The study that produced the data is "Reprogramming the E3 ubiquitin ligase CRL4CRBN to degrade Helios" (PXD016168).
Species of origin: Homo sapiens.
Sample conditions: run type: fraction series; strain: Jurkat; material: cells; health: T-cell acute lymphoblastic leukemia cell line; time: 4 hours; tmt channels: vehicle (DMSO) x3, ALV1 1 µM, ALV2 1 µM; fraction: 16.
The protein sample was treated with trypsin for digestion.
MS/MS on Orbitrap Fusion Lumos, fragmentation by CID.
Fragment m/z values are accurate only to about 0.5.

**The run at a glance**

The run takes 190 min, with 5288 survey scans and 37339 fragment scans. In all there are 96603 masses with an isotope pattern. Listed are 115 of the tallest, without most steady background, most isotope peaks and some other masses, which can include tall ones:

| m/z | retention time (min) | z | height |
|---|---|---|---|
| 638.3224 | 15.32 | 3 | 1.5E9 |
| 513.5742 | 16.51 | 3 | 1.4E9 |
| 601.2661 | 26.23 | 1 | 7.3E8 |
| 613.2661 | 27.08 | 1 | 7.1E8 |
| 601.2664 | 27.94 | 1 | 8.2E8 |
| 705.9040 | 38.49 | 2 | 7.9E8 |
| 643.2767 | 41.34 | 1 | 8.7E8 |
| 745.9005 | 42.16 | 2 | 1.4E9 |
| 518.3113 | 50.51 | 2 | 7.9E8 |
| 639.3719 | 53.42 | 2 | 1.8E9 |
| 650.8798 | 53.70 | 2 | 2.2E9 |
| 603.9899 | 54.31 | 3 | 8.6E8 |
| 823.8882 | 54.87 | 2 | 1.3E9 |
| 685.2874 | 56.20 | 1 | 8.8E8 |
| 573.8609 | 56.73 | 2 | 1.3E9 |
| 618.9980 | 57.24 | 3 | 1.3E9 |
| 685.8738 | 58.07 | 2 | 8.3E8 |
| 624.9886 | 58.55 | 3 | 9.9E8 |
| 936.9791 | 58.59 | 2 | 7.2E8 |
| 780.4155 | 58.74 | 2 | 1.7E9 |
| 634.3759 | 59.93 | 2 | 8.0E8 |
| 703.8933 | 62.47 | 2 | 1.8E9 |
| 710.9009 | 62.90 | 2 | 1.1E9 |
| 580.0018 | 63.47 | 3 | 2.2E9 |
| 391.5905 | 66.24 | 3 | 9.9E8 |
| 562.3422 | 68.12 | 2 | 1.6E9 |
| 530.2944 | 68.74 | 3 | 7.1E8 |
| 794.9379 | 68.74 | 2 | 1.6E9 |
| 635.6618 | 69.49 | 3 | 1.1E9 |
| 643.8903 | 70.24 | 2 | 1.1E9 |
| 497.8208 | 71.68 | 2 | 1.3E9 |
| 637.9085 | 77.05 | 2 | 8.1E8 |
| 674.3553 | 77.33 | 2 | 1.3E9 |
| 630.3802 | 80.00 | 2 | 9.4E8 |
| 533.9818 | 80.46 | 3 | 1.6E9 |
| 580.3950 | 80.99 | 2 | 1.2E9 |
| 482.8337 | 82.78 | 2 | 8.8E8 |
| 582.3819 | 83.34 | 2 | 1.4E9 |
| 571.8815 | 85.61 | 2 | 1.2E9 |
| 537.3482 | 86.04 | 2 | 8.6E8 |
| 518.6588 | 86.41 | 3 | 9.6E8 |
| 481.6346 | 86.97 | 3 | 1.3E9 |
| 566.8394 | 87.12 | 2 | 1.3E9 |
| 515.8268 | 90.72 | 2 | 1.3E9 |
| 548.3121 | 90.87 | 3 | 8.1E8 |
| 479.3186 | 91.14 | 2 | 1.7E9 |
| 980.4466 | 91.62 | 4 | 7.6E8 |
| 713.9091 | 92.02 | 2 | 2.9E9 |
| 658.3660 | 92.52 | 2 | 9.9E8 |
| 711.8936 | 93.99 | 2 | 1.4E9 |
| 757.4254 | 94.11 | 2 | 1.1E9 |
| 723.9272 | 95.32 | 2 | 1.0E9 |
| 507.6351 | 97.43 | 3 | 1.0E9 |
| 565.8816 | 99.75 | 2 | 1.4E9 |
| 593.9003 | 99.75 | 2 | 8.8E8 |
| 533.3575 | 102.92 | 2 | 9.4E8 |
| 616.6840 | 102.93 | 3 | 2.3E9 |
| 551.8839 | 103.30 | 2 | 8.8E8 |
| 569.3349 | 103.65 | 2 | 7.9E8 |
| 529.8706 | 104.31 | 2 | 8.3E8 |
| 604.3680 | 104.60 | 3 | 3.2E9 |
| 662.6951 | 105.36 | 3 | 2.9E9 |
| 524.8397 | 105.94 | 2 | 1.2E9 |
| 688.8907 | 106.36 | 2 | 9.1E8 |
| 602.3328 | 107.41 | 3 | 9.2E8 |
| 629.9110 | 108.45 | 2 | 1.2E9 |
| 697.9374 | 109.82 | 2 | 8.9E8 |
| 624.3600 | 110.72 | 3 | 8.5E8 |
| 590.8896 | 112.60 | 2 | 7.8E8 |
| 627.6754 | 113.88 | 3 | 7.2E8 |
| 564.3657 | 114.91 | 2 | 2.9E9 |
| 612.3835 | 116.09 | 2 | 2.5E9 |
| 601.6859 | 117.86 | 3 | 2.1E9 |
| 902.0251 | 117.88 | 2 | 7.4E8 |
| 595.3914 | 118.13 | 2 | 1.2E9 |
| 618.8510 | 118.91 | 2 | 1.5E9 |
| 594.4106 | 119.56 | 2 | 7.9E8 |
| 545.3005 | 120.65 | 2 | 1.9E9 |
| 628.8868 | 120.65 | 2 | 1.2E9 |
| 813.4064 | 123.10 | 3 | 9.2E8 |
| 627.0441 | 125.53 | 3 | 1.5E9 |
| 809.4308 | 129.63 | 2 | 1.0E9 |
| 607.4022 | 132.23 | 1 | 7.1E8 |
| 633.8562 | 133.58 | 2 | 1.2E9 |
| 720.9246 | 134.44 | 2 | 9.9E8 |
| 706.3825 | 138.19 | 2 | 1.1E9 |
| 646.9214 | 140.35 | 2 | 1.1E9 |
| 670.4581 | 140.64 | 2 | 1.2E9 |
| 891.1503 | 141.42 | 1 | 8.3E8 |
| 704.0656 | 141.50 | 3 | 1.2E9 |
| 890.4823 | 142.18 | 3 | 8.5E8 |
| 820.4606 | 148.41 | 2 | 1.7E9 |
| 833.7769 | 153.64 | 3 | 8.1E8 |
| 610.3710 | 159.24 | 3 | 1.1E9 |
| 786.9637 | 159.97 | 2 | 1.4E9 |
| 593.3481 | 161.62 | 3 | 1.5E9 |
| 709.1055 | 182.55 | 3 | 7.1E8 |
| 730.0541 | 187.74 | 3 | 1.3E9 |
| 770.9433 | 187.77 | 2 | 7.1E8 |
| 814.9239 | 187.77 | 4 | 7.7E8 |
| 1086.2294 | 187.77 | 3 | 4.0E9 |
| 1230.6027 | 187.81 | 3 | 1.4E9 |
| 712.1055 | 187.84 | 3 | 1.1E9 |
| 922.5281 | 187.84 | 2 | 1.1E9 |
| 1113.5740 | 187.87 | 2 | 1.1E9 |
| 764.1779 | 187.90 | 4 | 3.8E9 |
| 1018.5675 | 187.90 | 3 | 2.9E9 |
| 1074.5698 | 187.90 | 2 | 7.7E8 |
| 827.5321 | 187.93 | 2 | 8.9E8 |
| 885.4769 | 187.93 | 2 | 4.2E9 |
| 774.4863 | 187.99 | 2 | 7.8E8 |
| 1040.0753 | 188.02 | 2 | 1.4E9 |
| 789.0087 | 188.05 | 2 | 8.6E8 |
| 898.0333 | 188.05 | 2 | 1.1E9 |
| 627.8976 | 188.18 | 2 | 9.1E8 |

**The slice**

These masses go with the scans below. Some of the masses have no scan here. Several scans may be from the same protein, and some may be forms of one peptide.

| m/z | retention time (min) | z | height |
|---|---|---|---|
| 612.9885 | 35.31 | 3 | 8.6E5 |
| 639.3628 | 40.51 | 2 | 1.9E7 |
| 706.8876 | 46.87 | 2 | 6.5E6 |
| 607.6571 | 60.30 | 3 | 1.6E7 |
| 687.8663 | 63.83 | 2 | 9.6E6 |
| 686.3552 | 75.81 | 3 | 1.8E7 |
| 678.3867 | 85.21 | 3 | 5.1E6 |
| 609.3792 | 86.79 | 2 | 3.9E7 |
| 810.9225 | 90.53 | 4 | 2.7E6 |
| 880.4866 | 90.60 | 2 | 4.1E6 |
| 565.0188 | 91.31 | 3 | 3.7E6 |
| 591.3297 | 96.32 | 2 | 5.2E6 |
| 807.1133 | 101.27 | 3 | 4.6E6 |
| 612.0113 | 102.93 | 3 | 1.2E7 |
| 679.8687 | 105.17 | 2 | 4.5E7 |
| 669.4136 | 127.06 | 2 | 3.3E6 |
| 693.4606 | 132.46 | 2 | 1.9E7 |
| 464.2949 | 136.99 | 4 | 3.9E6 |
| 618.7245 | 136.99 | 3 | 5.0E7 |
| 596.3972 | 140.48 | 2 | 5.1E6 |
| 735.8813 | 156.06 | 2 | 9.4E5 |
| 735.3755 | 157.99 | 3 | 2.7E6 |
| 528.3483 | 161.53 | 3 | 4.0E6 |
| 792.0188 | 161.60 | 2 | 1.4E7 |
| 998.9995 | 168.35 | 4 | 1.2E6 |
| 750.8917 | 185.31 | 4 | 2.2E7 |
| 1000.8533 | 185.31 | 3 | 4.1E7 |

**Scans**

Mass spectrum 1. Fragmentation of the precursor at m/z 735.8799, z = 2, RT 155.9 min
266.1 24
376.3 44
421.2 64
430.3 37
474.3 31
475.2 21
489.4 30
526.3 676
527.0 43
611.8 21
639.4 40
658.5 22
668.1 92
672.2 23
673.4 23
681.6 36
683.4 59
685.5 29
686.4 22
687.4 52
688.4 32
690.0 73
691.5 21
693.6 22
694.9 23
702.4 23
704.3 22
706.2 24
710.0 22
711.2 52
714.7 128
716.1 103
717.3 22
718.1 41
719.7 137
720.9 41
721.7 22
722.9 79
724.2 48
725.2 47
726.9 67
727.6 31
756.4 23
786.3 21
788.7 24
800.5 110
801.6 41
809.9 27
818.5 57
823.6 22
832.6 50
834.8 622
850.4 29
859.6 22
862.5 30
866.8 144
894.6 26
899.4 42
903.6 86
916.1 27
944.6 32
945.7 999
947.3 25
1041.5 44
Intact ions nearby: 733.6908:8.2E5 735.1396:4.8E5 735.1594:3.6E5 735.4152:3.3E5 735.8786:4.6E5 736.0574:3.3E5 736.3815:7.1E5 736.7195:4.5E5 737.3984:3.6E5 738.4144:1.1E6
Rank 1: [+229.1629]-VTPGTFIPYC[+57.0215]S
Estimated probability: 98%
Not ruled out: none close
Protein: C-Jun-amino-terminal kinase-interacting protein 4 (SPAG9, O60271)
Peak labels: 266.1 is y2 | 430.3 is b2 | 526.3 is y4 | 639.4 is y5 | 685.5 is b5 | 832.6 is b6 | 945.7 is b7 | 1041.5 is y9

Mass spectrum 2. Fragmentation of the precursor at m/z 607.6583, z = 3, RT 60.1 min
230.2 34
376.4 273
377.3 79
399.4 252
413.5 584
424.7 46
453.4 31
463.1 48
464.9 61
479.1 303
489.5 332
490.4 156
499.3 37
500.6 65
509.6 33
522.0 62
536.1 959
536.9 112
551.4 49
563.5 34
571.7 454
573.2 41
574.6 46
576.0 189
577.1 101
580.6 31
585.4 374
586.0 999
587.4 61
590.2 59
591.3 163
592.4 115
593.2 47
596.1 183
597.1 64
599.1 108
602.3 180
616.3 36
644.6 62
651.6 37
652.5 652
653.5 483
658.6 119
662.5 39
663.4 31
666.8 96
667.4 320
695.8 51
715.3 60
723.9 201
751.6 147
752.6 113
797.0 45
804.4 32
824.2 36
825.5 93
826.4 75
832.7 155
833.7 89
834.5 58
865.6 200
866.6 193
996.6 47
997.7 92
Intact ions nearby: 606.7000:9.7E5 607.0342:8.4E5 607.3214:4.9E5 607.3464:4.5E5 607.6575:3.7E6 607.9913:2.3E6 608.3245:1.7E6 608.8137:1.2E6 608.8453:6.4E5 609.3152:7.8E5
Rank 1: [+229.1629]-NC[+57.0215]SPHMNVYLK[+229.1629]
Estimated probability: 98%
Not ruled out: none close
Protein: Bis(5'-adenosyl)-triphosphatase ENPP4 (ENPP4, Q9Y6X5)
Peak labels: 376.4 is y1 | 377.3 is y1 iso1 | 413.5 is b5^2 | 479.1 is b6^2 | 489.5 is y2 | 536.1 is b7^2 | 585.4 is b8^2 | 591.3 is b3 | 652.5 is y3 | 666.8 is b9^2 | 751.6 is y4 | 825.5 is b5 | 865.6 is y5 | 996.6 is y6

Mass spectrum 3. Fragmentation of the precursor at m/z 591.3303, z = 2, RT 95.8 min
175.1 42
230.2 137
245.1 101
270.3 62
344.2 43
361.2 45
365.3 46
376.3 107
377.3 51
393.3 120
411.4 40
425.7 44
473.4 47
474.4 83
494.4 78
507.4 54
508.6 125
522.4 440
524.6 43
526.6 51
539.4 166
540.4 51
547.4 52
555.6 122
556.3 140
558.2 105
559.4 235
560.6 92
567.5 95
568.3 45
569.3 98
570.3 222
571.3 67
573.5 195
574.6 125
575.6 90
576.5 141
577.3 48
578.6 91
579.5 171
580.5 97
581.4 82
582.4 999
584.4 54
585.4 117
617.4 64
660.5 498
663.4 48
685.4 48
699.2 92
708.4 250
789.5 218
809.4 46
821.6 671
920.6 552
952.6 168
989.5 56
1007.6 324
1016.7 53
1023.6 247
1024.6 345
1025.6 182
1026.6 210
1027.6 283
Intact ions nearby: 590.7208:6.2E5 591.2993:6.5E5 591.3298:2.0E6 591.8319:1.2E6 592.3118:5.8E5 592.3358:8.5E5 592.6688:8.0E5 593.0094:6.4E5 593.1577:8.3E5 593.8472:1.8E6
Rank 1: [+229.1629]-YEWLVSR
Estimated probability: 99%
Not ruled out: none close
Protein: Rho GTPase-activating protein 35 (ARHGAP35, Q9NRY4)
Peak labels: 175.1 is y1 | 245.1 is y2-NH3 | 344.2 is y3-NH3 | 361.2 is y3 | 365.3 is a1 | 393.3 is b1 | 474.4 is y4 | 494.4 is a2 | 522.4 is b2 | 582.4 is prec-H2O^2 | 660.5 is y5 | 708.4 is b3 | 789.5 is y6 | 821.6 is b4 | 920.6 is b5 | 989.5 is b6-H2O | 1007.6 is b6

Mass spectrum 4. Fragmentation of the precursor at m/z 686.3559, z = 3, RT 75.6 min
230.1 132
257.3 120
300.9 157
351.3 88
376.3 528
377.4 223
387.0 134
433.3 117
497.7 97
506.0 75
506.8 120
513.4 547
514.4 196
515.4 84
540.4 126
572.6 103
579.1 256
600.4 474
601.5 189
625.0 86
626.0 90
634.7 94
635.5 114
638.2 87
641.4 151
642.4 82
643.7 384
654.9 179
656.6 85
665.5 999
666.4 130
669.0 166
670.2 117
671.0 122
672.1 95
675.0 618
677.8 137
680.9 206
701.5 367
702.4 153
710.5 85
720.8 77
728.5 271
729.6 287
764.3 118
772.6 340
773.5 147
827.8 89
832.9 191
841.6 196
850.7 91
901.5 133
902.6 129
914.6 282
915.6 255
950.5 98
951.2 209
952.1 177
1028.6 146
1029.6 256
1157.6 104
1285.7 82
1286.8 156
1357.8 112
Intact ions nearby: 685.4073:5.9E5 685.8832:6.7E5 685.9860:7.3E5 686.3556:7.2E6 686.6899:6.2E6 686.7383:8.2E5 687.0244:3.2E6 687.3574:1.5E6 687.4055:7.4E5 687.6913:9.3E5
Rank 1: [+229.1629]-FYTSWNQEATSHK[+229.1629]
Estimated probability: 99%
Not ruled out: none close
Protein: Sacsin (SACS, Q9NZJ4)
Peak labels: 257.3 is y2^2 | 300.9 is y3^2 | 351.3 is y4^2 | 376.3 is y1 | 387.0 is y5^2 | 506.0 is b6-H2O^2 | 513.4 is y2 | 514.4 is y2 iso1 | 540.4 is b2 | 572.6 is y8^2 | 579.1 is b7^2 | 600.4 is y3 | 601.5 is y3 iso1 | 641.4 is b3 | 642.4 is b3 iso1 | 643.7 is b8^2 | 656.6 is y9-H2O^2 | 665.5 is y9^2 | 701.5 is y4 | 702.4 is y4 iso1 | 710.5 is b4-H2O | 728.5 is b4 | 729.6 is b10^2 | 772.6 is y5 | 773.5 is y5 iso1 | 841.6 is b12^2 | 901.5 is y6 | 914.6 is b5 | 1028.6 is b6 | 1029.6 is y7 | 1285.7 is b8

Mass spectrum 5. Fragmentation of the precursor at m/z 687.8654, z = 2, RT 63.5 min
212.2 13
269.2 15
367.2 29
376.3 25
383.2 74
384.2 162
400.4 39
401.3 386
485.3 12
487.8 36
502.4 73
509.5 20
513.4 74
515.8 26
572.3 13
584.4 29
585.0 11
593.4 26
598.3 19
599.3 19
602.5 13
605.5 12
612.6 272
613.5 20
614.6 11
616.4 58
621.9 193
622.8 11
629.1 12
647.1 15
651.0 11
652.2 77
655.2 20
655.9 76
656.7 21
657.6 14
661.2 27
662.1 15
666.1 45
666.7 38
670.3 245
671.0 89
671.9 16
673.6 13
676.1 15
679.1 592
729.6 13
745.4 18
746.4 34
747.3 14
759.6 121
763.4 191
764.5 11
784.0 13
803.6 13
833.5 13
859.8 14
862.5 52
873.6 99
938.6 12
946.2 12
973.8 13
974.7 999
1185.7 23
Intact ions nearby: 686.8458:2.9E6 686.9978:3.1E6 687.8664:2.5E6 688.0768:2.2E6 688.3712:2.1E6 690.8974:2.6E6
Rank 1: [+229.1629]-GILVM[+15.9949]NTPNGN
Estimated probability: 99%
Not ruled out: none close
Protein: D-3-phosphoglycerate dehydrogenase (PHGDH, O43175)
Peak labels: 383.2 is y4-H2O | 384.2 is y4-NH3 | 400.4 is b2 | 401.3 is y4 | 502.4 is y5 | 513.4 is b3 | 612.6 is b4 | 613.5 is b4 iso1 | 616.4 is y6 | 679.1 is prec-H2O^2 | 746.4 is y7-NH3 | 747.3 is y7-NH3 iso1 | 759.6 is b5 | 763.4 is y7 | 764.5 is y7 iso1 | 862.5 is y8 | 873.6 is b6 | 974.7 is b7 | 1185.7 is b9

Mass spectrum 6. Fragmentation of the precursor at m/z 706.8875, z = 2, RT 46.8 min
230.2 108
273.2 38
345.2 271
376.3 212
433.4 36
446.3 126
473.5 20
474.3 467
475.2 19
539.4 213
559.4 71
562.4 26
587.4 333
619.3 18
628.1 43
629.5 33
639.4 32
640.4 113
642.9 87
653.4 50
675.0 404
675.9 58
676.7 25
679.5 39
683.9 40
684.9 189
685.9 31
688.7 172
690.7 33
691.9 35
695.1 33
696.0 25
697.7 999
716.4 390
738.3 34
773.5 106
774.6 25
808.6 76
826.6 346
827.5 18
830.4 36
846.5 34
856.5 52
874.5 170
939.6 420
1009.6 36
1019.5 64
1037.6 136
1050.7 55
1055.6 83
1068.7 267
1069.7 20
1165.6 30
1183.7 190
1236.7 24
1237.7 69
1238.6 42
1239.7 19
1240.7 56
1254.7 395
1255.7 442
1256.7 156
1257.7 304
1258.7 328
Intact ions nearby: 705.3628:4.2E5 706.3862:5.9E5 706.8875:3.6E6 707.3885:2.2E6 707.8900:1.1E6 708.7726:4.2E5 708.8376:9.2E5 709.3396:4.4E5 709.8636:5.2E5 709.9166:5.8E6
Rank 1: [+229.1629]-DELEGTYK[+229.1629]
Estimated probability: 99%
Not ruled out: none close
Protein: Dynamin-binding protein (DNMBP, Q6XZF7)
Peak labels: 345.2 is b1 | 376.3 is y1 | 446.3 is a2 | 474.3 is b2 | 475.2 is b2 iso1 | 539.4 is y2 | 559.4 is a3 | 587.4 is b3 | 640.4 is y3 | 679.5 is y4-H2O | 697.7 is prec-H2O^2 | 716.4 is b4 | 773.5 is b5 | 774.6 is b5 iso1 | 808.6 is y5-H2O | 826.6 is y5 | 827.5 is y5 iso1 | 846.5 is a6 | 856.5 is b6-H2O | 874.5 is b6 | 939.6 is y6 | 1009.6 is a7 | 1019.5 is b7-H2O | 1037.6 is b7 | 1050.7 is y7-H2O | 1068.7 is y7 | 1069.7 is y7 iso1

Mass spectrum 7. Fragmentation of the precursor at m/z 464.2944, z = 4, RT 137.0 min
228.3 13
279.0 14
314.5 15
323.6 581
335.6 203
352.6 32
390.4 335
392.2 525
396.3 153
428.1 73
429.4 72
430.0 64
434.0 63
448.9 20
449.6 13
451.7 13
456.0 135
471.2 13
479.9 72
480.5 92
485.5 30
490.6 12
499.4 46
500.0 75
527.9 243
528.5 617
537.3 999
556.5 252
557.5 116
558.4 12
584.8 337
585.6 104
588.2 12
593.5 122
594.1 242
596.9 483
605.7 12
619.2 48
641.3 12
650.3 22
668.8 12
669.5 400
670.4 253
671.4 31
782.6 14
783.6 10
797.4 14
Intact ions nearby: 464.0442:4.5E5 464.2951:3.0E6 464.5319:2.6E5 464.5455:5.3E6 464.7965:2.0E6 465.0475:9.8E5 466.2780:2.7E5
Rank 1: [+229.1629]-IAAAILNTPDLRK[+229.1629]
Estimated probability: 99%
Not ruled out: none close
Protein: Aspartate aminotransferase, mitochondrial (GOT2, P00505)
Peak labels: 323.6 is y3^2 | 392.2 is b6^2 | 396.3 is b2-H2O or y8^3 | 429.4 is y5^2 | 448.9 is b7^2 | 479.9 is y6^2 | 485.5 is b3 | 499.4 is b8^2 | 527.9 is y7-H2O^2 | 537.3 is y7^2 | 556.5 is b4 | 557.5 is b4 iso1 | 593.5 is y8^2 | 669.5 is b5

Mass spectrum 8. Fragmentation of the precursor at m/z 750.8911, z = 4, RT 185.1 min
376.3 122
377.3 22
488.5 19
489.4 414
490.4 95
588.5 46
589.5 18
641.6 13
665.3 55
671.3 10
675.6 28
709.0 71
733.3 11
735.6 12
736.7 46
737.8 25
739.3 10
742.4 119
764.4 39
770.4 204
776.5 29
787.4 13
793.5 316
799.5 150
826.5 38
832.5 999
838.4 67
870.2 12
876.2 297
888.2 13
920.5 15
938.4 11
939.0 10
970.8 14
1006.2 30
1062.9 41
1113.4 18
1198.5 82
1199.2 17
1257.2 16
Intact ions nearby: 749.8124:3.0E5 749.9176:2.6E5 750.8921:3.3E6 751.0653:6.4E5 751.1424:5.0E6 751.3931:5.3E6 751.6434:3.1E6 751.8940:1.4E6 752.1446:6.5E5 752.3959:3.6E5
Rank 1: [+229.1629]-TFHETLDC[+57.0215]C[+57.0215]GSSTLTALTTSVLK[+229.1629]
Estimated probability: 90%
Not ruled out: none close
Protein: CD81 antigen (CD81, P60033)
Peak labels: 376.3 is y1 | 377.3 is y1 iso1 | 489.4 is y2 | 490.4 is y2 iso1 | 588.5 is y3 | 589.5 is y3 iso1 | 675.6 is y4 | 776.5 is y5 | 1006.2 is b16^2 | 1062.9 is b17^2 | 1198.5 is b20-H2O^2 or b20-NH3^2

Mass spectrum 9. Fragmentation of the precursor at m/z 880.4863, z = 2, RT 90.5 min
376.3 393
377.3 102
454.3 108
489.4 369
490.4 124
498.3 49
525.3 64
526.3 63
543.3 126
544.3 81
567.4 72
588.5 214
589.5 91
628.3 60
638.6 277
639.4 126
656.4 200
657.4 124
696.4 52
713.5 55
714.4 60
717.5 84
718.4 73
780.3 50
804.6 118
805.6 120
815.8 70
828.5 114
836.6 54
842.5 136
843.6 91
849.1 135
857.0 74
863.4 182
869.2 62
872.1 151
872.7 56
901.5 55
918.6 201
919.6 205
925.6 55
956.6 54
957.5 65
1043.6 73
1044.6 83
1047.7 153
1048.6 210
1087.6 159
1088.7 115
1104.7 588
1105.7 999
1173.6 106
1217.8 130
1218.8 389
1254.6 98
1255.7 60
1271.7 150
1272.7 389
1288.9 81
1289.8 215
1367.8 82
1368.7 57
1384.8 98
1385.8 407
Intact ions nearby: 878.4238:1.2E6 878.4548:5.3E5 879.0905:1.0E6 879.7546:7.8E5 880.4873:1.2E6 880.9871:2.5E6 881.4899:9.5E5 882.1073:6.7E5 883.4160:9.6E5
Rank 1: ASAELALGENSEVLK[+229.1629]
Estimated probability: 99%
Not ruled out: none close
Protein: Aspartate aminotransferase, mitochondrial (GOT2, P00505)
Peak labels: 376.3 is y1 | 377.3 is y1 iso1 | 454.3 is b5-H2O | 489.4 is y2 | 490.4 is y2 iso1 | 525.3 is b6-H2O | 543.3 is b6 | 588.5 is y3 | 589.5 is y3 iso1 | 628.3 is a7 | 656.4 is b7 | 696.4 is b8-NH3 | 713.5 is b8 | 717.5 is y4 | 804.6 is y5 | 842.5 is b9 | 843.6 is b9 iso1 | 901.5 is y6-NH3 | 918.6 is y6 | 956.6 is b10 | 1043.6 is b11 | 1047.7 is y7 | 1087.6 is y8-NH3 | 1088.7 is y8-NH3 iso1 | 1104.7 is y8 | 1217.8 is y9 | 1254.6 is b13-NH3 | 1255.7 is b13-NH3 iso1 | 1271.7 is b13 or y10-NH3 | 1288.9 is y10 | 1367.8 is b14-NH3 | 1368.7 is b14-NH3 iso1 | 1384.8 is b14

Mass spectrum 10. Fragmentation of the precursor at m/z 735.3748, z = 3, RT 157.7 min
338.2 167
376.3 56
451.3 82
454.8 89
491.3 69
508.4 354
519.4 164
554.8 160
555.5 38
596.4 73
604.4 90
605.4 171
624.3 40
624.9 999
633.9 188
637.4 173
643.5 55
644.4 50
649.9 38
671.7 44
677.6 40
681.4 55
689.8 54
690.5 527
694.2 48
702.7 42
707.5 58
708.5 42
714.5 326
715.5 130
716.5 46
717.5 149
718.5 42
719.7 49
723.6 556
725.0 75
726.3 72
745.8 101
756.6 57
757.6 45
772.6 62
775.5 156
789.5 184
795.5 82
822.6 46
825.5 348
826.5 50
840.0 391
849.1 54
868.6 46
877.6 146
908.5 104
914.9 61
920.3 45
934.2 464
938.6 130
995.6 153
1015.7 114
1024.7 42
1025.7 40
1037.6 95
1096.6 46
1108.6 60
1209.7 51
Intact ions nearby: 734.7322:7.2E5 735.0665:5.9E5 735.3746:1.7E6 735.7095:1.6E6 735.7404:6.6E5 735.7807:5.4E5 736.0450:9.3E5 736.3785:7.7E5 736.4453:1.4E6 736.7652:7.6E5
Rank 1: [+229.1629]-C[+57.0215]IEYIEATGLSTEGIYR
Estimated probability: 99%
Not ruled out: none close
Protein: Rho GTPase-activating protein 35 (ARHGAP35, Q9NRY4)
Peak labels: 338.2 is y2 | 451.3 is y3 | 454.8 is b5^2 | 491.3 is y4-NH3 | 508.4 is y4 | 519.4 is b6^2 | 554.8 is b7^2 | 596.4 is b8-H2O^2 | 604.4 is a3 | 605.4 is b8^2 | 624.9 is b9-H2O^2 | 633.9 is b9^2 | 637.4 is y5 | 681.4 is b10-H2O^2 | 690.5 is b10^2 | 725.0 is b11-H2O^2 | 775.5 is b12-H2O^2 | 795.5 is b4 | 825.5 is y7 | 826.5 is y7 iso1 | 840.0 is b13-H2O^2 | 849.1 is b13^2 | 868.6 is b14-H2O^2 | 877.6 is b14^2 | 908.5 is b5 | 934.2 is b15^2 | 938.6 is y8 | 995.6 is y9 | 1015.7 is b16^2 | 1037.6 is b6 | 1096.6 is y10 | 1108.6 is b7 | 1209.7 is b8

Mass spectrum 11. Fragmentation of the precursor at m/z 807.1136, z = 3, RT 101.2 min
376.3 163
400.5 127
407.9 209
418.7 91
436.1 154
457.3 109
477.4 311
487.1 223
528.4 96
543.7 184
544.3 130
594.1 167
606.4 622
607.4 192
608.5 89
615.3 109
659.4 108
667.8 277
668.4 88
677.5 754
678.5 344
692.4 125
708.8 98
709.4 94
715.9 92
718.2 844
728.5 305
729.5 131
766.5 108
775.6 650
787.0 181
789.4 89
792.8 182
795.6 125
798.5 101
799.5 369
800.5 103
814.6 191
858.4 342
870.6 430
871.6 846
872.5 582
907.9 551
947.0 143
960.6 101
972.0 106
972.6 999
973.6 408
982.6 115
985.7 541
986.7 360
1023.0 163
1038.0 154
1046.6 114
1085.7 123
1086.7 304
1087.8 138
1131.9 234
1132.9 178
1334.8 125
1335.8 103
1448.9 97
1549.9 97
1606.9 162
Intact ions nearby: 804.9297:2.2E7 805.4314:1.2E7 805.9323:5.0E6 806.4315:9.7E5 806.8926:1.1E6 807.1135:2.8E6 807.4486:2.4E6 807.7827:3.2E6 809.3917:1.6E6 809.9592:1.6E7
Rank 1: [+229.1629]-VQASLAAN[+0.9840]TFTITGHAETK[+229.1629]
Estimated probability: 90%
Not ruled out: none close
Protein: Transcription factor BTF3 (BTF3, P20290)
Peak labels: 376.3 is y1 | 400.5 is b6^2 | 407.9 is y5^2 | 457.3 is b2 | 477.4 is y2 | 487.1 is y7^2 | 528.4 is b3 | 543.7 is y8^2 or b9^2 | 594.1 is y9^2 | 606.4 is y3 | 607.4 is y3 iso1 | 615.3 is b4 | 667.8 is b11^2 or y10^2 | 677.5 is y4 | 678.5 is y4 iso1 | 718.2 is y11^2 | 728.5 is b5 | 729.5 is b5 iso1 | 775.6 is y12^2 | 799.5 is b6 | 800.5 is b6 iso1 | 814.6 is y5 | 870.6 is b7 | 871.6 is y6 | 872.5 is y6 iso1 | 907.9 is b16^2 | 972.0 is b17^2 | 972.6 is y7 | 973.6 is y7 iso1 | 985.7 is b8 | 986.7 is b8 iso1 | 1023.0 is b18^2 | 1085.7 is y8 | 1086.7 is b9 | 1087.8 is b9 iso1 | 1334.8 is b11 | 1335.8 is b11 iso1 | 1549.9 is y12

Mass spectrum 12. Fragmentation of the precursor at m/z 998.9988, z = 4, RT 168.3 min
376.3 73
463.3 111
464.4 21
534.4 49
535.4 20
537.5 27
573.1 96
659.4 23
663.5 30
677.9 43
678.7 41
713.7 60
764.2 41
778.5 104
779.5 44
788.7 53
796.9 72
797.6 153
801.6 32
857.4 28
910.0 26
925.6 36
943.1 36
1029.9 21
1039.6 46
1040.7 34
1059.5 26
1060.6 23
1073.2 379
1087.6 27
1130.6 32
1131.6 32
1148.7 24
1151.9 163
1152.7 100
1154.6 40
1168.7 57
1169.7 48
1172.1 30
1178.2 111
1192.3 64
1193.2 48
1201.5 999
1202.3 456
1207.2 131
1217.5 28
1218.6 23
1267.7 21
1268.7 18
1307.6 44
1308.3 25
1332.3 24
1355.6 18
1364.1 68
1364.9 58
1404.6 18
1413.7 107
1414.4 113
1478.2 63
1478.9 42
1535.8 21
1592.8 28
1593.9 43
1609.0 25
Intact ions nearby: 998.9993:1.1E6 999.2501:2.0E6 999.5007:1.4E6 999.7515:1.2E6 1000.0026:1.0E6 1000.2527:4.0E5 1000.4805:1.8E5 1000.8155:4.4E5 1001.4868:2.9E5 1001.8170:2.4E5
Rank 1: [+229.1629]-QSVDGK[+229.1629]APLATGEDDDDEVPDLVENFDEASK[+229.1629]
Estimated probability: 99%
Not ruled out: none close
Protein: Transcription factor BTF3 (BTF3, P20290)
Peak labels: 376.3 is y1 | 463.3 is y2 | 464.4 is y2 iso1 | 534.4 is y3 | 535.4 is y3 iso1 | 537.5 is b6^2 | 573.1 is b7^2 | 659.4 is b4 | 663.5 is y4 | 677.9 is b9^2 | 764.2 is b11^2 | 778.5 is y5 | 779.5 is y5 iso1 | 796.9 is y12^2 | 925.6 is y6 | 1039.6 is y7 | 1040.7 is y7 iso1 | 1151.9 is b18^2 | 1168.7 is y8 | 1169.7 is y8 iso1 | 1201.5 is b19^2 | 1267.7 is y9 | 1268.7 is y9 iso1 | 1413.7 is b23^2 | 1592.8 is y12

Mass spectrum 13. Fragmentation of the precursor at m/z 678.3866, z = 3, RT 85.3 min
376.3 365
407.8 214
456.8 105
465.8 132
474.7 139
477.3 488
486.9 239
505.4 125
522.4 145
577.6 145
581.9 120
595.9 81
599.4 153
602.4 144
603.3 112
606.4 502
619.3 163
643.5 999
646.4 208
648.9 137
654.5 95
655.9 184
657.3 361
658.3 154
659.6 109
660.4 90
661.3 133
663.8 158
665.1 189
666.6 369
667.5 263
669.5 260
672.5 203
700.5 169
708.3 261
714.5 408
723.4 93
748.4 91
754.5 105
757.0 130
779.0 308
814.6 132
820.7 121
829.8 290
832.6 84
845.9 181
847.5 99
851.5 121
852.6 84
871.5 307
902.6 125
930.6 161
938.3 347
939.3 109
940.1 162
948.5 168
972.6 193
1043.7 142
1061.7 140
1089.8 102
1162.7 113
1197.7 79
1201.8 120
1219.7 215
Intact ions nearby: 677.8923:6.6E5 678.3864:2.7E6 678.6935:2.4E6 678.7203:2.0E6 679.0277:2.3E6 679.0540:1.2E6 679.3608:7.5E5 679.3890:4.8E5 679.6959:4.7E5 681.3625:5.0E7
Relative to scan 11, this peptide measures about 386.18 Da lighter. Shared peaks include scan 11's y1, y2, y3, y5, y5^2, y6, y7 and y7^2. Shifted by that mass, divided by the ion's charge: that scan's b8 to 599.4 (b4 here), b9 to 700.5 (b5 here), b11 to 948.5 (b7 here), b16^2 to 714.5 (b12^2 here), b17^2 to 779.0 (b13^2 here).
Rank 1: [+229.1629]-LAANTFTITGHAETK[+229.1629]
Estimated probability: 99%
Not ruled out: none close
Protein: Transcription factor BTF3 (BTF3, P20290)
Peak labels: 376.3 is y1 | 407.8 is y5^2 | 465.8 is b7-H2O^2 | 474.7 is b7^2 | 477.3 is y2 | 486.9 is y7^2 | 522.4 is b8-H2O^2 | 581.9 is b9^2 | 599.4 is b4 | 606.4 is y3 | 700.5 is b5 | 714.5 is b12^2 | 779.0 is b13^2 | 814.6 is y5 | 829.8 is b14^2 | 847.5 is b6 | 871.5 is y6 | 948.5 is b7 | 972.6 is y7 | 1061.7 is b8 | 1162.7 is b9 | 1201.8 is b10-H2O | 1219.7 is b10

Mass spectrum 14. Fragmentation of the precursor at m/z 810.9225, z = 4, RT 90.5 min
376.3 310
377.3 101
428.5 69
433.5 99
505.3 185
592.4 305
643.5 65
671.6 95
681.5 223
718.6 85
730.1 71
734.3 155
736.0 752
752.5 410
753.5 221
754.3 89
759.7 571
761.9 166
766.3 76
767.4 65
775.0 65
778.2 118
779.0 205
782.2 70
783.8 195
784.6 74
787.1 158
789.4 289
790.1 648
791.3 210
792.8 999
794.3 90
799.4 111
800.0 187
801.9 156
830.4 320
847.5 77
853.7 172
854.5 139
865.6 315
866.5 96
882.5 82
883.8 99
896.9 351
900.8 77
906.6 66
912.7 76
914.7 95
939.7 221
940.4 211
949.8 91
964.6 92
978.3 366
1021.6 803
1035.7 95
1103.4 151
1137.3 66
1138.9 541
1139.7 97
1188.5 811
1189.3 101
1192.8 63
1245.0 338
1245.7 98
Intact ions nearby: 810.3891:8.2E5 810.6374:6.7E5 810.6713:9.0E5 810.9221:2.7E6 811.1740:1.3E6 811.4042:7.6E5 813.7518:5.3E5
Rank 1: [+229.1629]-RPVSVSPSSSQEISENQYAVIC[+57.0215]SEK[+229.1629] via the M+1 peak
Estimated probability: 98%
Not ruled out: none close
Protein: Syntaxin-binding protein 5 (STXBP5, Q5T5C0)
Peak labels: 376.3 is y1 | 377.3 is y1 iso1 | 428.5 is b6^2 | 433.5 is y5^2 | 505.3 is y2 | 592.4 is y3 | 671.6 is b11^2 | 736.0 is b12^2 | 752.5 is y4 | 753.5 is y4 iso1 | 792.8 is b13^2 | 847.5 is y5-H2O | 865.6 is y5 | 866.5 is y5 iso1 | 900.8 is b15^2 | 964.6 is y6 | 1021.6 is b17^2 or b8-H2O | 1035.7 is y7 | 1103.4 is b18^2 | 1138.9 is b19^2 | 1188.5 is b20^2 | 1245.0 is b21^2

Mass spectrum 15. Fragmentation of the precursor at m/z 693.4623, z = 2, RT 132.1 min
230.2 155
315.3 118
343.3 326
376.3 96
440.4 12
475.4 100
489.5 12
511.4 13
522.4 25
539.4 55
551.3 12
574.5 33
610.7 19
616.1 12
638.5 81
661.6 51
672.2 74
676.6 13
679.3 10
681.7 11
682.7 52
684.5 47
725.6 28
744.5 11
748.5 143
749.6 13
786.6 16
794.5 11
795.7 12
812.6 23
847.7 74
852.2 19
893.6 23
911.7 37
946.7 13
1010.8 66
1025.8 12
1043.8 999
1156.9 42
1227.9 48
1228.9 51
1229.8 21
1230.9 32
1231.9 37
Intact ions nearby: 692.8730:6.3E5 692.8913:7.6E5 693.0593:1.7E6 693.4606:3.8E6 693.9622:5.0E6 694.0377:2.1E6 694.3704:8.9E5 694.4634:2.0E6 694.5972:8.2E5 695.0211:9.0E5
Rank 1: [+229.1629]-LPVVSSVVK[+229.1629]
Estimated probability: 99%
Not ruled out: none close
Protein: Zinc finger CCCH domain-containing protein 14 (ZC3H14, Q6PJT7)
Peak labels: 315.3 is a1 | 343.3 is b1 | 376.3 is y1 | 440.4 is b2 | 475.4 is y2 | 511.4 is a3 | 539.4 is b3 | 574.5 is y3 | 638.5 is b4 | 661.6 is y4 | 684.5 is prec-H2O^2 | 725.6 is b5 | 748.5 is y5 | 749.6 is y5 iso1 | 794.5 is b6-H2O | 812.6 is b6 | 847.7 is y6 | 893.6 is b7-H2O | 911.7 is b7 | 1010.8 is b8 | 1025.8 is y8-H2O | 1043.8 is y8

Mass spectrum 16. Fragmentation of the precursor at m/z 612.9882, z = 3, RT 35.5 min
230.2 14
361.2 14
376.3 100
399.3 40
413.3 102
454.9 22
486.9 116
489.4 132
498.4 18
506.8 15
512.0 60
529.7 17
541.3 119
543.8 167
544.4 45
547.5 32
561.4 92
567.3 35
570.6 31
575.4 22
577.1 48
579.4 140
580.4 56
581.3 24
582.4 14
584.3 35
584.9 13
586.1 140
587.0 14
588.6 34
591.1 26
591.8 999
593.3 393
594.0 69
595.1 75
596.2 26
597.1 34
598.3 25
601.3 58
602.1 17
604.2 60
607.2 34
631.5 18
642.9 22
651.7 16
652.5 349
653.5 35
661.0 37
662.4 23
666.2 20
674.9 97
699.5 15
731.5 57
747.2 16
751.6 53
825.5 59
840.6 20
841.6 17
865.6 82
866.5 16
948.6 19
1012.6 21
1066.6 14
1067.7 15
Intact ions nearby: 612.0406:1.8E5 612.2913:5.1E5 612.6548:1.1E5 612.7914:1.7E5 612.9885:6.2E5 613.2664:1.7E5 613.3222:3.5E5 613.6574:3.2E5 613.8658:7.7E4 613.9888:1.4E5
Relative to scan 2, this peptide measures about 15.99 Da heavier. The peaks in common include scan 2's b5, b5^2, y1, y2, y3, y4 and y5. Shifted by that mass, divided by the ion's charge: scan 2's b6^2 to 486.9, b7^2 to 543.8, b8^2 to 593.3, b9^2 to 674.9, y6 to 1012.6.
Rank 1: [+229.1629]-NC[+57.0215]SPHM[+15.9949]NVYLK[+229.1629]
Estimated probability: 99%
Not ruled out: none close
Protein: Bis(5'-adenosyl)-triphosphatase ENPP4 (ENPP4, Q9Y6X5)
Peak labels: 376.3 is y1 | 413.3 is b5^2 | 486.9 is b6^2 | 489.4 is y2 | 543.8 is b7^2 | 575.4 is y7^2 | 593.3 is b8^2 | 652.5 is y3 | 653.5 is y3 iso1 | 674.9 is b9^2 | 731.5 is b10^2 | 751.6 is y4 | 825.5 is b5 | 865.6 is y5 | 866.5 is y5 iso1 | 1012.6 is y6

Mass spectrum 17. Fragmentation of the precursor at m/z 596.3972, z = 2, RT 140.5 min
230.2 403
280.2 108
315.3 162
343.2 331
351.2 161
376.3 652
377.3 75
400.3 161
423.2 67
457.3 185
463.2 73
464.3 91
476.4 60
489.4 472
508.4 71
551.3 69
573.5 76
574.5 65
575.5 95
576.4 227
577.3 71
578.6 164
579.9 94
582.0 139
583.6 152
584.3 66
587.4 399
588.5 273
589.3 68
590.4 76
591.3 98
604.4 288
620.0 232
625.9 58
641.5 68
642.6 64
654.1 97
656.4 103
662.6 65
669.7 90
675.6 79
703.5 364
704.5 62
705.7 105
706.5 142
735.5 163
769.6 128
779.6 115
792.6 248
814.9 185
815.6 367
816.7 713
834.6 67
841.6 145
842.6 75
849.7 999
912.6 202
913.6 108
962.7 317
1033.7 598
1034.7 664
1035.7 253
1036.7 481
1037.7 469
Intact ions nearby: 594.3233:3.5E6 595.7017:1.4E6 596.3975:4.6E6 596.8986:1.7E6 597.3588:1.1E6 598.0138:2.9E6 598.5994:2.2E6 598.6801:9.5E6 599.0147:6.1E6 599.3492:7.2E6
Rank 1: [+229.1629]-LGGFVLK[+229.1629]
Estimated probability: 99%
Not ruled out: none close
Protein: Sacsin (SACS, Q9NZJ4)
Peak labels: 315.3 is a1 | 343.2 is b1 | 376.3 is y1 | 377.3 is y1 iso1 | 400.3 is b2 | 457.3 is b3 | 489.4 is y2 | 576.4 is a4 | 587.4 is prec-H2O^2 | 588.5 is y3 | 589.3 is y3 iso1 | 604.4 is b4 | 675.6 is a5 | 703.5 is b5 | 704.5 is b5 iso1 | 735.5 is y4 | 792.6 is y5 | 849.7 is y6

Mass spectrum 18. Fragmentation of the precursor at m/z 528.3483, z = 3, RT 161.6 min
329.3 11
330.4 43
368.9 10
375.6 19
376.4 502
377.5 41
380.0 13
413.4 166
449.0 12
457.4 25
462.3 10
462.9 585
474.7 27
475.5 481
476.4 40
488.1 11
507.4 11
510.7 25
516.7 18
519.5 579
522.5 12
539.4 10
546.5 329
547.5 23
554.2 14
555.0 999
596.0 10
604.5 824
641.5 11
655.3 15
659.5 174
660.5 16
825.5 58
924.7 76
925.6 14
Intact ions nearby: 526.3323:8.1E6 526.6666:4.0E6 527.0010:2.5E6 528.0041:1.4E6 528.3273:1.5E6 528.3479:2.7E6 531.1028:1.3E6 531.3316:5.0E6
Rank 1: [+229.1629]-VPLTNAVLAVK[+229.1629]
Estimated probability: 99%
Not ruled out: none close
Protein: Dynamin-binding protein (DNMBP, Q6XZF7)
Peak labels: 330.4 is y4^2 | 376.4 is y1 | 377.5 is y1 iso1 | 413.4 is b6^2 | 457.4 is y2-H2O | 462.9 is b7^2 | 475.5 is y2 | 476.4 is y2 iso1 | 519.5 is b8^2 | 546.5 is y3 | 547.5 is y3 iso1 | 555.0 is b9^2 | 604.5 is b10^2 | 659.5 is y4 | 660.5 is y4 iso1 | 825.5 is b6 | 924.7 is b7 | 925.6 is b7 iso1

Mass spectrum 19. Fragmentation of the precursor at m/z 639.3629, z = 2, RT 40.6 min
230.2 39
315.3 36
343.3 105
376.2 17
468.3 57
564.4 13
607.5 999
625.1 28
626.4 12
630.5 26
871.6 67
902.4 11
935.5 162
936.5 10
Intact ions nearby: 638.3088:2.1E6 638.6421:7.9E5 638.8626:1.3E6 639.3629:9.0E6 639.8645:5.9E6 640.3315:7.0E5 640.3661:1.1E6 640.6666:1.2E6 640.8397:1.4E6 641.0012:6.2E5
Rank 1: [+229.1629]-LPGEM[+15.9949]EK[+229.1629]
Estimated probability: 99%
Not ruled out: none close
Protein: Lysophospholipase-like protein 1 (LYPLAL1, Q5VWZ2)
Peak labels: 315.3 is a1 | 343.3 is b1 | 376.2 is y1 | 468.3 is y6^2 | 626.4 is b4 | 630.5 is prec-H2O^2 | 902.4 is b6 | 935.5 is y6 | 936.5 is y6 iso1

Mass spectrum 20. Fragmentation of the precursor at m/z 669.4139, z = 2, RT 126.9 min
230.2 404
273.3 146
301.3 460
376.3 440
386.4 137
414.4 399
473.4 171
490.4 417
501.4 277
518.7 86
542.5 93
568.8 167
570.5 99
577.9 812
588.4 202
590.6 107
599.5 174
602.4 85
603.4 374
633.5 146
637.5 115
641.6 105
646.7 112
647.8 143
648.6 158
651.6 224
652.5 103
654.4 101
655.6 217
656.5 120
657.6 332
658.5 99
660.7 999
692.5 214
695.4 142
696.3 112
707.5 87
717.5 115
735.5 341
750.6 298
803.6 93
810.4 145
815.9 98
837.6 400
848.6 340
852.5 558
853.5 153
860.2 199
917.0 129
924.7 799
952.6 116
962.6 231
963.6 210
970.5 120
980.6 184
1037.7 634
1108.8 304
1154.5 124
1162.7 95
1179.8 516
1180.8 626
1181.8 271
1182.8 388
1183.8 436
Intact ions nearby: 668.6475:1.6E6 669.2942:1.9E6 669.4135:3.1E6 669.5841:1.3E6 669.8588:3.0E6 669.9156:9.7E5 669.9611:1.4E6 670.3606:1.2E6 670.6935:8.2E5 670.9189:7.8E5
Rank 1: [+229.1629]-ALSSFLNK[+229.1629]
Estimated probability: 99%
Not ruled out: none close
Protein: Lysophospholipase-like protein 1 (LYPLAL1, Q5VWZ2)
Peak labels: 273.3 is a1 | 301.3 is b1 | 376.3 is y1 | 386.4 is a2 | 414.4 is b2 | 473.4 is a3 or y2-NH3 | 490.4 is y2 | 501.4 is b3 | 570.5 is b4-H2O | 588.4 is b4 | 603.4 is y3 | 660.7 is prec-H2O^2 | 707.5 is a5 | 717.5 is b5-H2O | 735.5 is b5 | 750.6 is y4 | 837.6 is y5 | 848.6 is b6 | 924.7 is y6 | 962.6 is b7 | 1037.7 is y7

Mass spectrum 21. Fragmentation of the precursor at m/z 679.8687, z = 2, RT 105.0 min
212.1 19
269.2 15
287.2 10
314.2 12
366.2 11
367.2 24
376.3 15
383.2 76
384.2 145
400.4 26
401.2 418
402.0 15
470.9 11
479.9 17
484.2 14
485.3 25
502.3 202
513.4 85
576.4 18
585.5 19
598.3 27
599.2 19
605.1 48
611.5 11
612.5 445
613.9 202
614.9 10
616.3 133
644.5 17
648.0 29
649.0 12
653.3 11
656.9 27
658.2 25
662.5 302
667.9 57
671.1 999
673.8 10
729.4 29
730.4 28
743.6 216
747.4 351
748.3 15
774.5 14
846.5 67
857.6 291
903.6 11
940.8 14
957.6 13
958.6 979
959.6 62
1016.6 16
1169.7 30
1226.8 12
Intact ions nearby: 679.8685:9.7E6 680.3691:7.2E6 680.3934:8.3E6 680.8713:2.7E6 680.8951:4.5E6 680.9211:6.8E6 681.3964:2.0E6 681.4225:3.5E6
Against scan 5, this peptide measures about 15.99 Da lighter. Shared peaks include that scan's b2, b3, b4, y4, y5 and y6. Shifted by that mass: that scan's b5 to 743.6, b6 to 857.6, b7 to 958.6, b9 to 1169.7, y7 to 747.4.
Rank 1: [+229.1629]-GILVMNTPNGN
Estimated probability: 99%
Not ruled out: none close
Protein: D-3-phosphoglycerate dehydrogenase (PHGDH, O43175)
Peak labels: 383.2 is y4-H2O | 384.2 is y4-NH3 | 400.4 is b2 | 401.2 is y4 | 485.3 is y5-NH3 | 502.3 is y5 | 513.4 is b3 | 598.3 is y6-H2O | 612.5 is b4 | 616.3 is y6 | 671.1 is prec-H2O^2 | 729.4 is y7-H2O | 743.6 is b5 | 747.4 is y7 | 748.3 is y7 iso1 | 846.5 is y8 | 857.6 is b6 | 958.6 is b7 | 1169.7 is b9 | 1226.8 is b10

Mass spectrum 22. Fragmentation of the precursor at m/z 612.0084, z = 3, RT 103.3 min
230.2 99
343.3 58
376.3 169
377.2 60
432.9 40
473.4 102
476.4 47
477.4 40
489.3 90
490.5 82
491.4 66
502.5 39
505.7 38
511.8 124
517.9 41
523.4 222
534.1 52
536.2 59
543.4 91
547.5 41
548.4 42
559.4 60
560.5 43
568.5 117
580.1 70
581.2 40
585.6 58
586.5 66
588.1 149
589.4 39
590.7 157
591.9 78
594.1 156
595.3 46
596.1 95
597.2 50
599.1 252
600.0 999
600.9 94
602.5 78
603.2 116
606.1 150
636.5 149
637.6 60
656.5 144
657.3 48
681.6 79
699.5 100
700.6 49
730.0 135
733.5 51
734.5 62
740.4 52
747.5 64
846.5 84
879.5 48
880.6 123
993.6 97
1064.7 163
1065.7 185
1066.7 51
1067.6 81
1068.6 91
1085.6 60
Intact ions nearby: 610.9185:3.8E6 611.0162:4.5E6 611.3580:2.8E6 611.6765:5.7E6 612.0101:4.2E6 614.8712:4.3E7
Rank 1: [+229.1629]-ENPGLTQ[+0.9840]DIIM[+15.9949]K[+229.1629]
Estimated probability: 95%
Not ruled out: none close
Protein: Programmed cell death protein 10 (PDCD10, Q9BUL8)
Peak labels: 376.3 is y1 | 377.2 is y1 iso1 | 432.9 is y5^2 | 473.4 is b2 | 523.4 is y2 | 543.4 is b8^2 | 600.0 is b9^2 | 606.1 is prec-H2O^3 | 636.5 is y3 | 637.6 is y3 iso1 | 656.5 is b10^2 | 681.6 is y10^2 | 740.4 is b5 | 846.5 is y5-H2O | 993.6 is y6 | 1067.6 is b8-H2O | 1085.6 is b8

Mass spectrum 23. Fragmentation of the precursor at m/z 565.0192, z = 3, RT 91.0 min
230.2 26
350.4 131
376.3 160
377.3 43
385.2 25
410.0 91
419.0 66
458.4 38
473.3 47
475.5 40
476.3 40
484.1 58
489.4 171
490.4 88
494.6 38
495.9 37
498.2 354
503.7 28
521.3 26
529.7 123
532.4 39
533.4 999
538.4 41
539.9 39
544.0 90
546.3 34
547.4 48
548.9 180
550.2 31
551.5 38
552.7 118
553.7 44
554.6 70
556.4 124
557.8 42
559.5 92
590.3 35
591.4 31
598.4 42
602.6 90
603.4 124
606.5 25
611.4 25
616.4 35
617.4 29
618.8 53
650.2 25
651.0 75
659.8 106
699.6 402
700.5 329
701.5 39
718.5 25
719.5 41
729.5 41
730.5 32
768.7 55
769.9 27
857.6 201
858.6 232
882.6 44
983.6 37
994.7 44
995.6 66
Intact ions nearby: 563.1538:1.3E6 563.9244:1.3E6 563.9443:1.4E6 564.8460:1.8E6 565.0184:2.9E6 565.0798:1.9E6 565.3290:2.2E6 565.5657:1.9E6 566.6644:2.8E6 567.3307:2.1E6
Rank 1: [+229.1629]-LDASIQHPLIK[+229.1629]
Estimated probability: 99%
Not ruled out: none close
Protein: Sacsin (SACS, Q9NZJ4)
Peak labels: 350.4 is y4^2 | 376.3 is y1 | 377.3 is y1 iso1 | 419.0 is y5^2 | 458.4 is b2 | 489.4 is y2 | 498.2 is b7^2 | 546.3 is b8^2 | 598.4 is b4-H2O | 602.6 is y3 | 616.4 is b4 | 659.8 is b10^2 | 699.6 is y4 | 729.5 is b5 | 857.6 is b6 | 994.7 is b7

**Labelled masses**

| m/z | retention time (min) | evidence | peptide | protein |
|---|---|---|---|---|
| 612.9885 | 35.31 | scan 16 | [+229.1629]-NC[+57.0215]SPHM[+15.9949]NVYLK[+229.1629] | ENPP4 |
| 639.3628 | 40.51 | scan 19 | [+229.1629]-LPGEM[+15.9949]EK[+229.1629] | LYPLAL1 |
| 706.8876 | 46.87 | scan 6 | [+229.1629]-DELEGTYK[+229.1629] | DNMBP |
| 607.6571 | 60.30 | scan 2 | [+229.1629]-NC[+57.0215]SPHMNVYLK[+229.1629] | ENPP4 |
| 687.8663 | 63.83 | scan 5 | [+229.1629]-GILVM[+15.9949]NTPNGN | PHGDH |
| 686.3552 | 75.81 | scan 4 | [+229.1629]-FYTSWNQEATSHK[+229.1629] | SACS |
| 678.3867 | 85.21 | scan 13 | [+229.1629]-LAANTFTITGHAETK[+229.1629] | BTF3 |
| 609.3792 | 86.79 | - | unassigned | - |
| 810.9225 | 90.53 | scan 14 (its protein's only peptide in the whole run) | [+229.1629]-RPVSVSPSSSQEISENQYAVIC[+57.0215]SEK[+229.1629] via the M+1 peak | STXBP5 (rests on one peptide) |
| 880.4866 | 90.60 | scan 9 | ASAELALGENSEVLK[+229.1629] | GOT2 |
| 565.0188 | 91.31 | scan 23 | [+229.1629]-LDASIQHPLIK[+229.1629] | SACS |
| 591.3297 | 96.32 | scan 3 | [+229.1629]-YEWLVSR | ARHGAP35 |
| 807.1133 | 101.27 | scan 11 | [+229.1629]-VQASLAAN[+0.9840]TFTITGHAETK[+229.1629] | BTF3 |
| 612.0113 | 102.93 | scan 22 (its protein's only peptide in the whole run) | [+229.1629]-ENPGLTQ[+0.9840]DIIM[+15.9949]K[+229.1629] | PDCD10 (rests on one peptide) |
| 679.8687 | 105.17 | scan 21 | [+229.1629]-GILVMNTPNGN | PHGDH |
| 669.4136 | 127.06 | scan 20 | [+229.1629]-ALSSFLNK[+229.1629] | LYPLAL1 |
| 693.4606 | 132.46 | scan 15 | [+229.1629]-LPVVSSVVK[+229.1629] | ZC3H14 |
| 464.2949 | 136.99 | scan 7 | [+229.1629]-IAAAILNTPDLRK[+229.1629] | GOT2 |
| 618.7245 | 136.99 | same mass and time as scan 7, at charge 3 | [+229.1629]-IAAAILNTPDLRK[+229.1629] | GOT2 |
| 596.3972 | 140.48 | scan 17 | [+229.1629]-LGGFVLK[+229.1629] | SACS |
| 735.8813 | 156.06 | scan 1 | [+229.1629]-VTPGTFIPYC[+57.0215]S | SPAG9 |
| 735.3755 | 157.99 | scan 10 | [+229.1629]-C[+57.0215]IEYIEATGLSTEGIYR | ARHGAP35 |
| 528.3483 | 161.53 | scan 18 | [+229.1629]-VPLTNAVLAVK[+229.1629] | DNMBP |
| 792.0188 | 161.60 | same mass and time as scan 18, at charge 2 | [+229.1629]-VPLTNAVLAVK[+229.1629] | DNMBP |
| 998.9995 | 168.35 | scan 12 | [+229.1629]-QSVDGK[+229.1629]APLATGEDDDDEVPDLVENFDEASK[+229.1629] | BTF3 |
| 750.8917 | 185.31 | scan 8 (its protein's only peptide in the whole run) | [+229.1629]-TFHETLDC[+57.0215]C[+57.0215]GSSTLTALTTSVLK[+229.1629] | CD81 (rests on one peptide) |
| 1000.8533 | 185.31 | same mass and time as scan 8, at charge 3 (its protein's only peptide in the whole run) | [+229.1629]-TFHETLDC[+57.0215]C[+57.0215]GSSTLTALTTSVLK[+229.1629] | CD81 (rests on one peptide) |

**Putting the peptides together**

- Scans 3 and 10: 2 peptides of Rho GTPase-activating protein 35 (ARHGAP35, Q9NRY4). These scans cover residues 277-283 and 1268-1284 of its 1499 residues.
- Scans 4, 17 and 23: 3 peptides of Sacsin (SACS, Q9NZJ4). These scans cover residues 847-853, 855-865 and 4397-4409 of its 4579 residues.
- Scans 6 and 18: 2 peptides of Dynamin-binding protein (DNMBP, Q6XZF7). These scans cover residues 860-867 and 948-958 of its 1577 residues.
- Scans 7 and 9: 2 peptides of Aspartate aminotransferase, mitochondrial (GOT2, P00505). These scans cover residues 108-122 and 326-338 of its 430 residues.
- Scans 11, 12 and 13: 3 peptides of Transcription factor BTF3 (BTF3, P20290). These scans cover residues 123-141 and 172-202 of its 206 residues.
- Scans 19 and 20: 2 peptides of Lysophospholipase-like protein 1 (LYPLAL1, Q5VWZ2). These scans cover residues 146-153 and 229-235 of its 237 residues.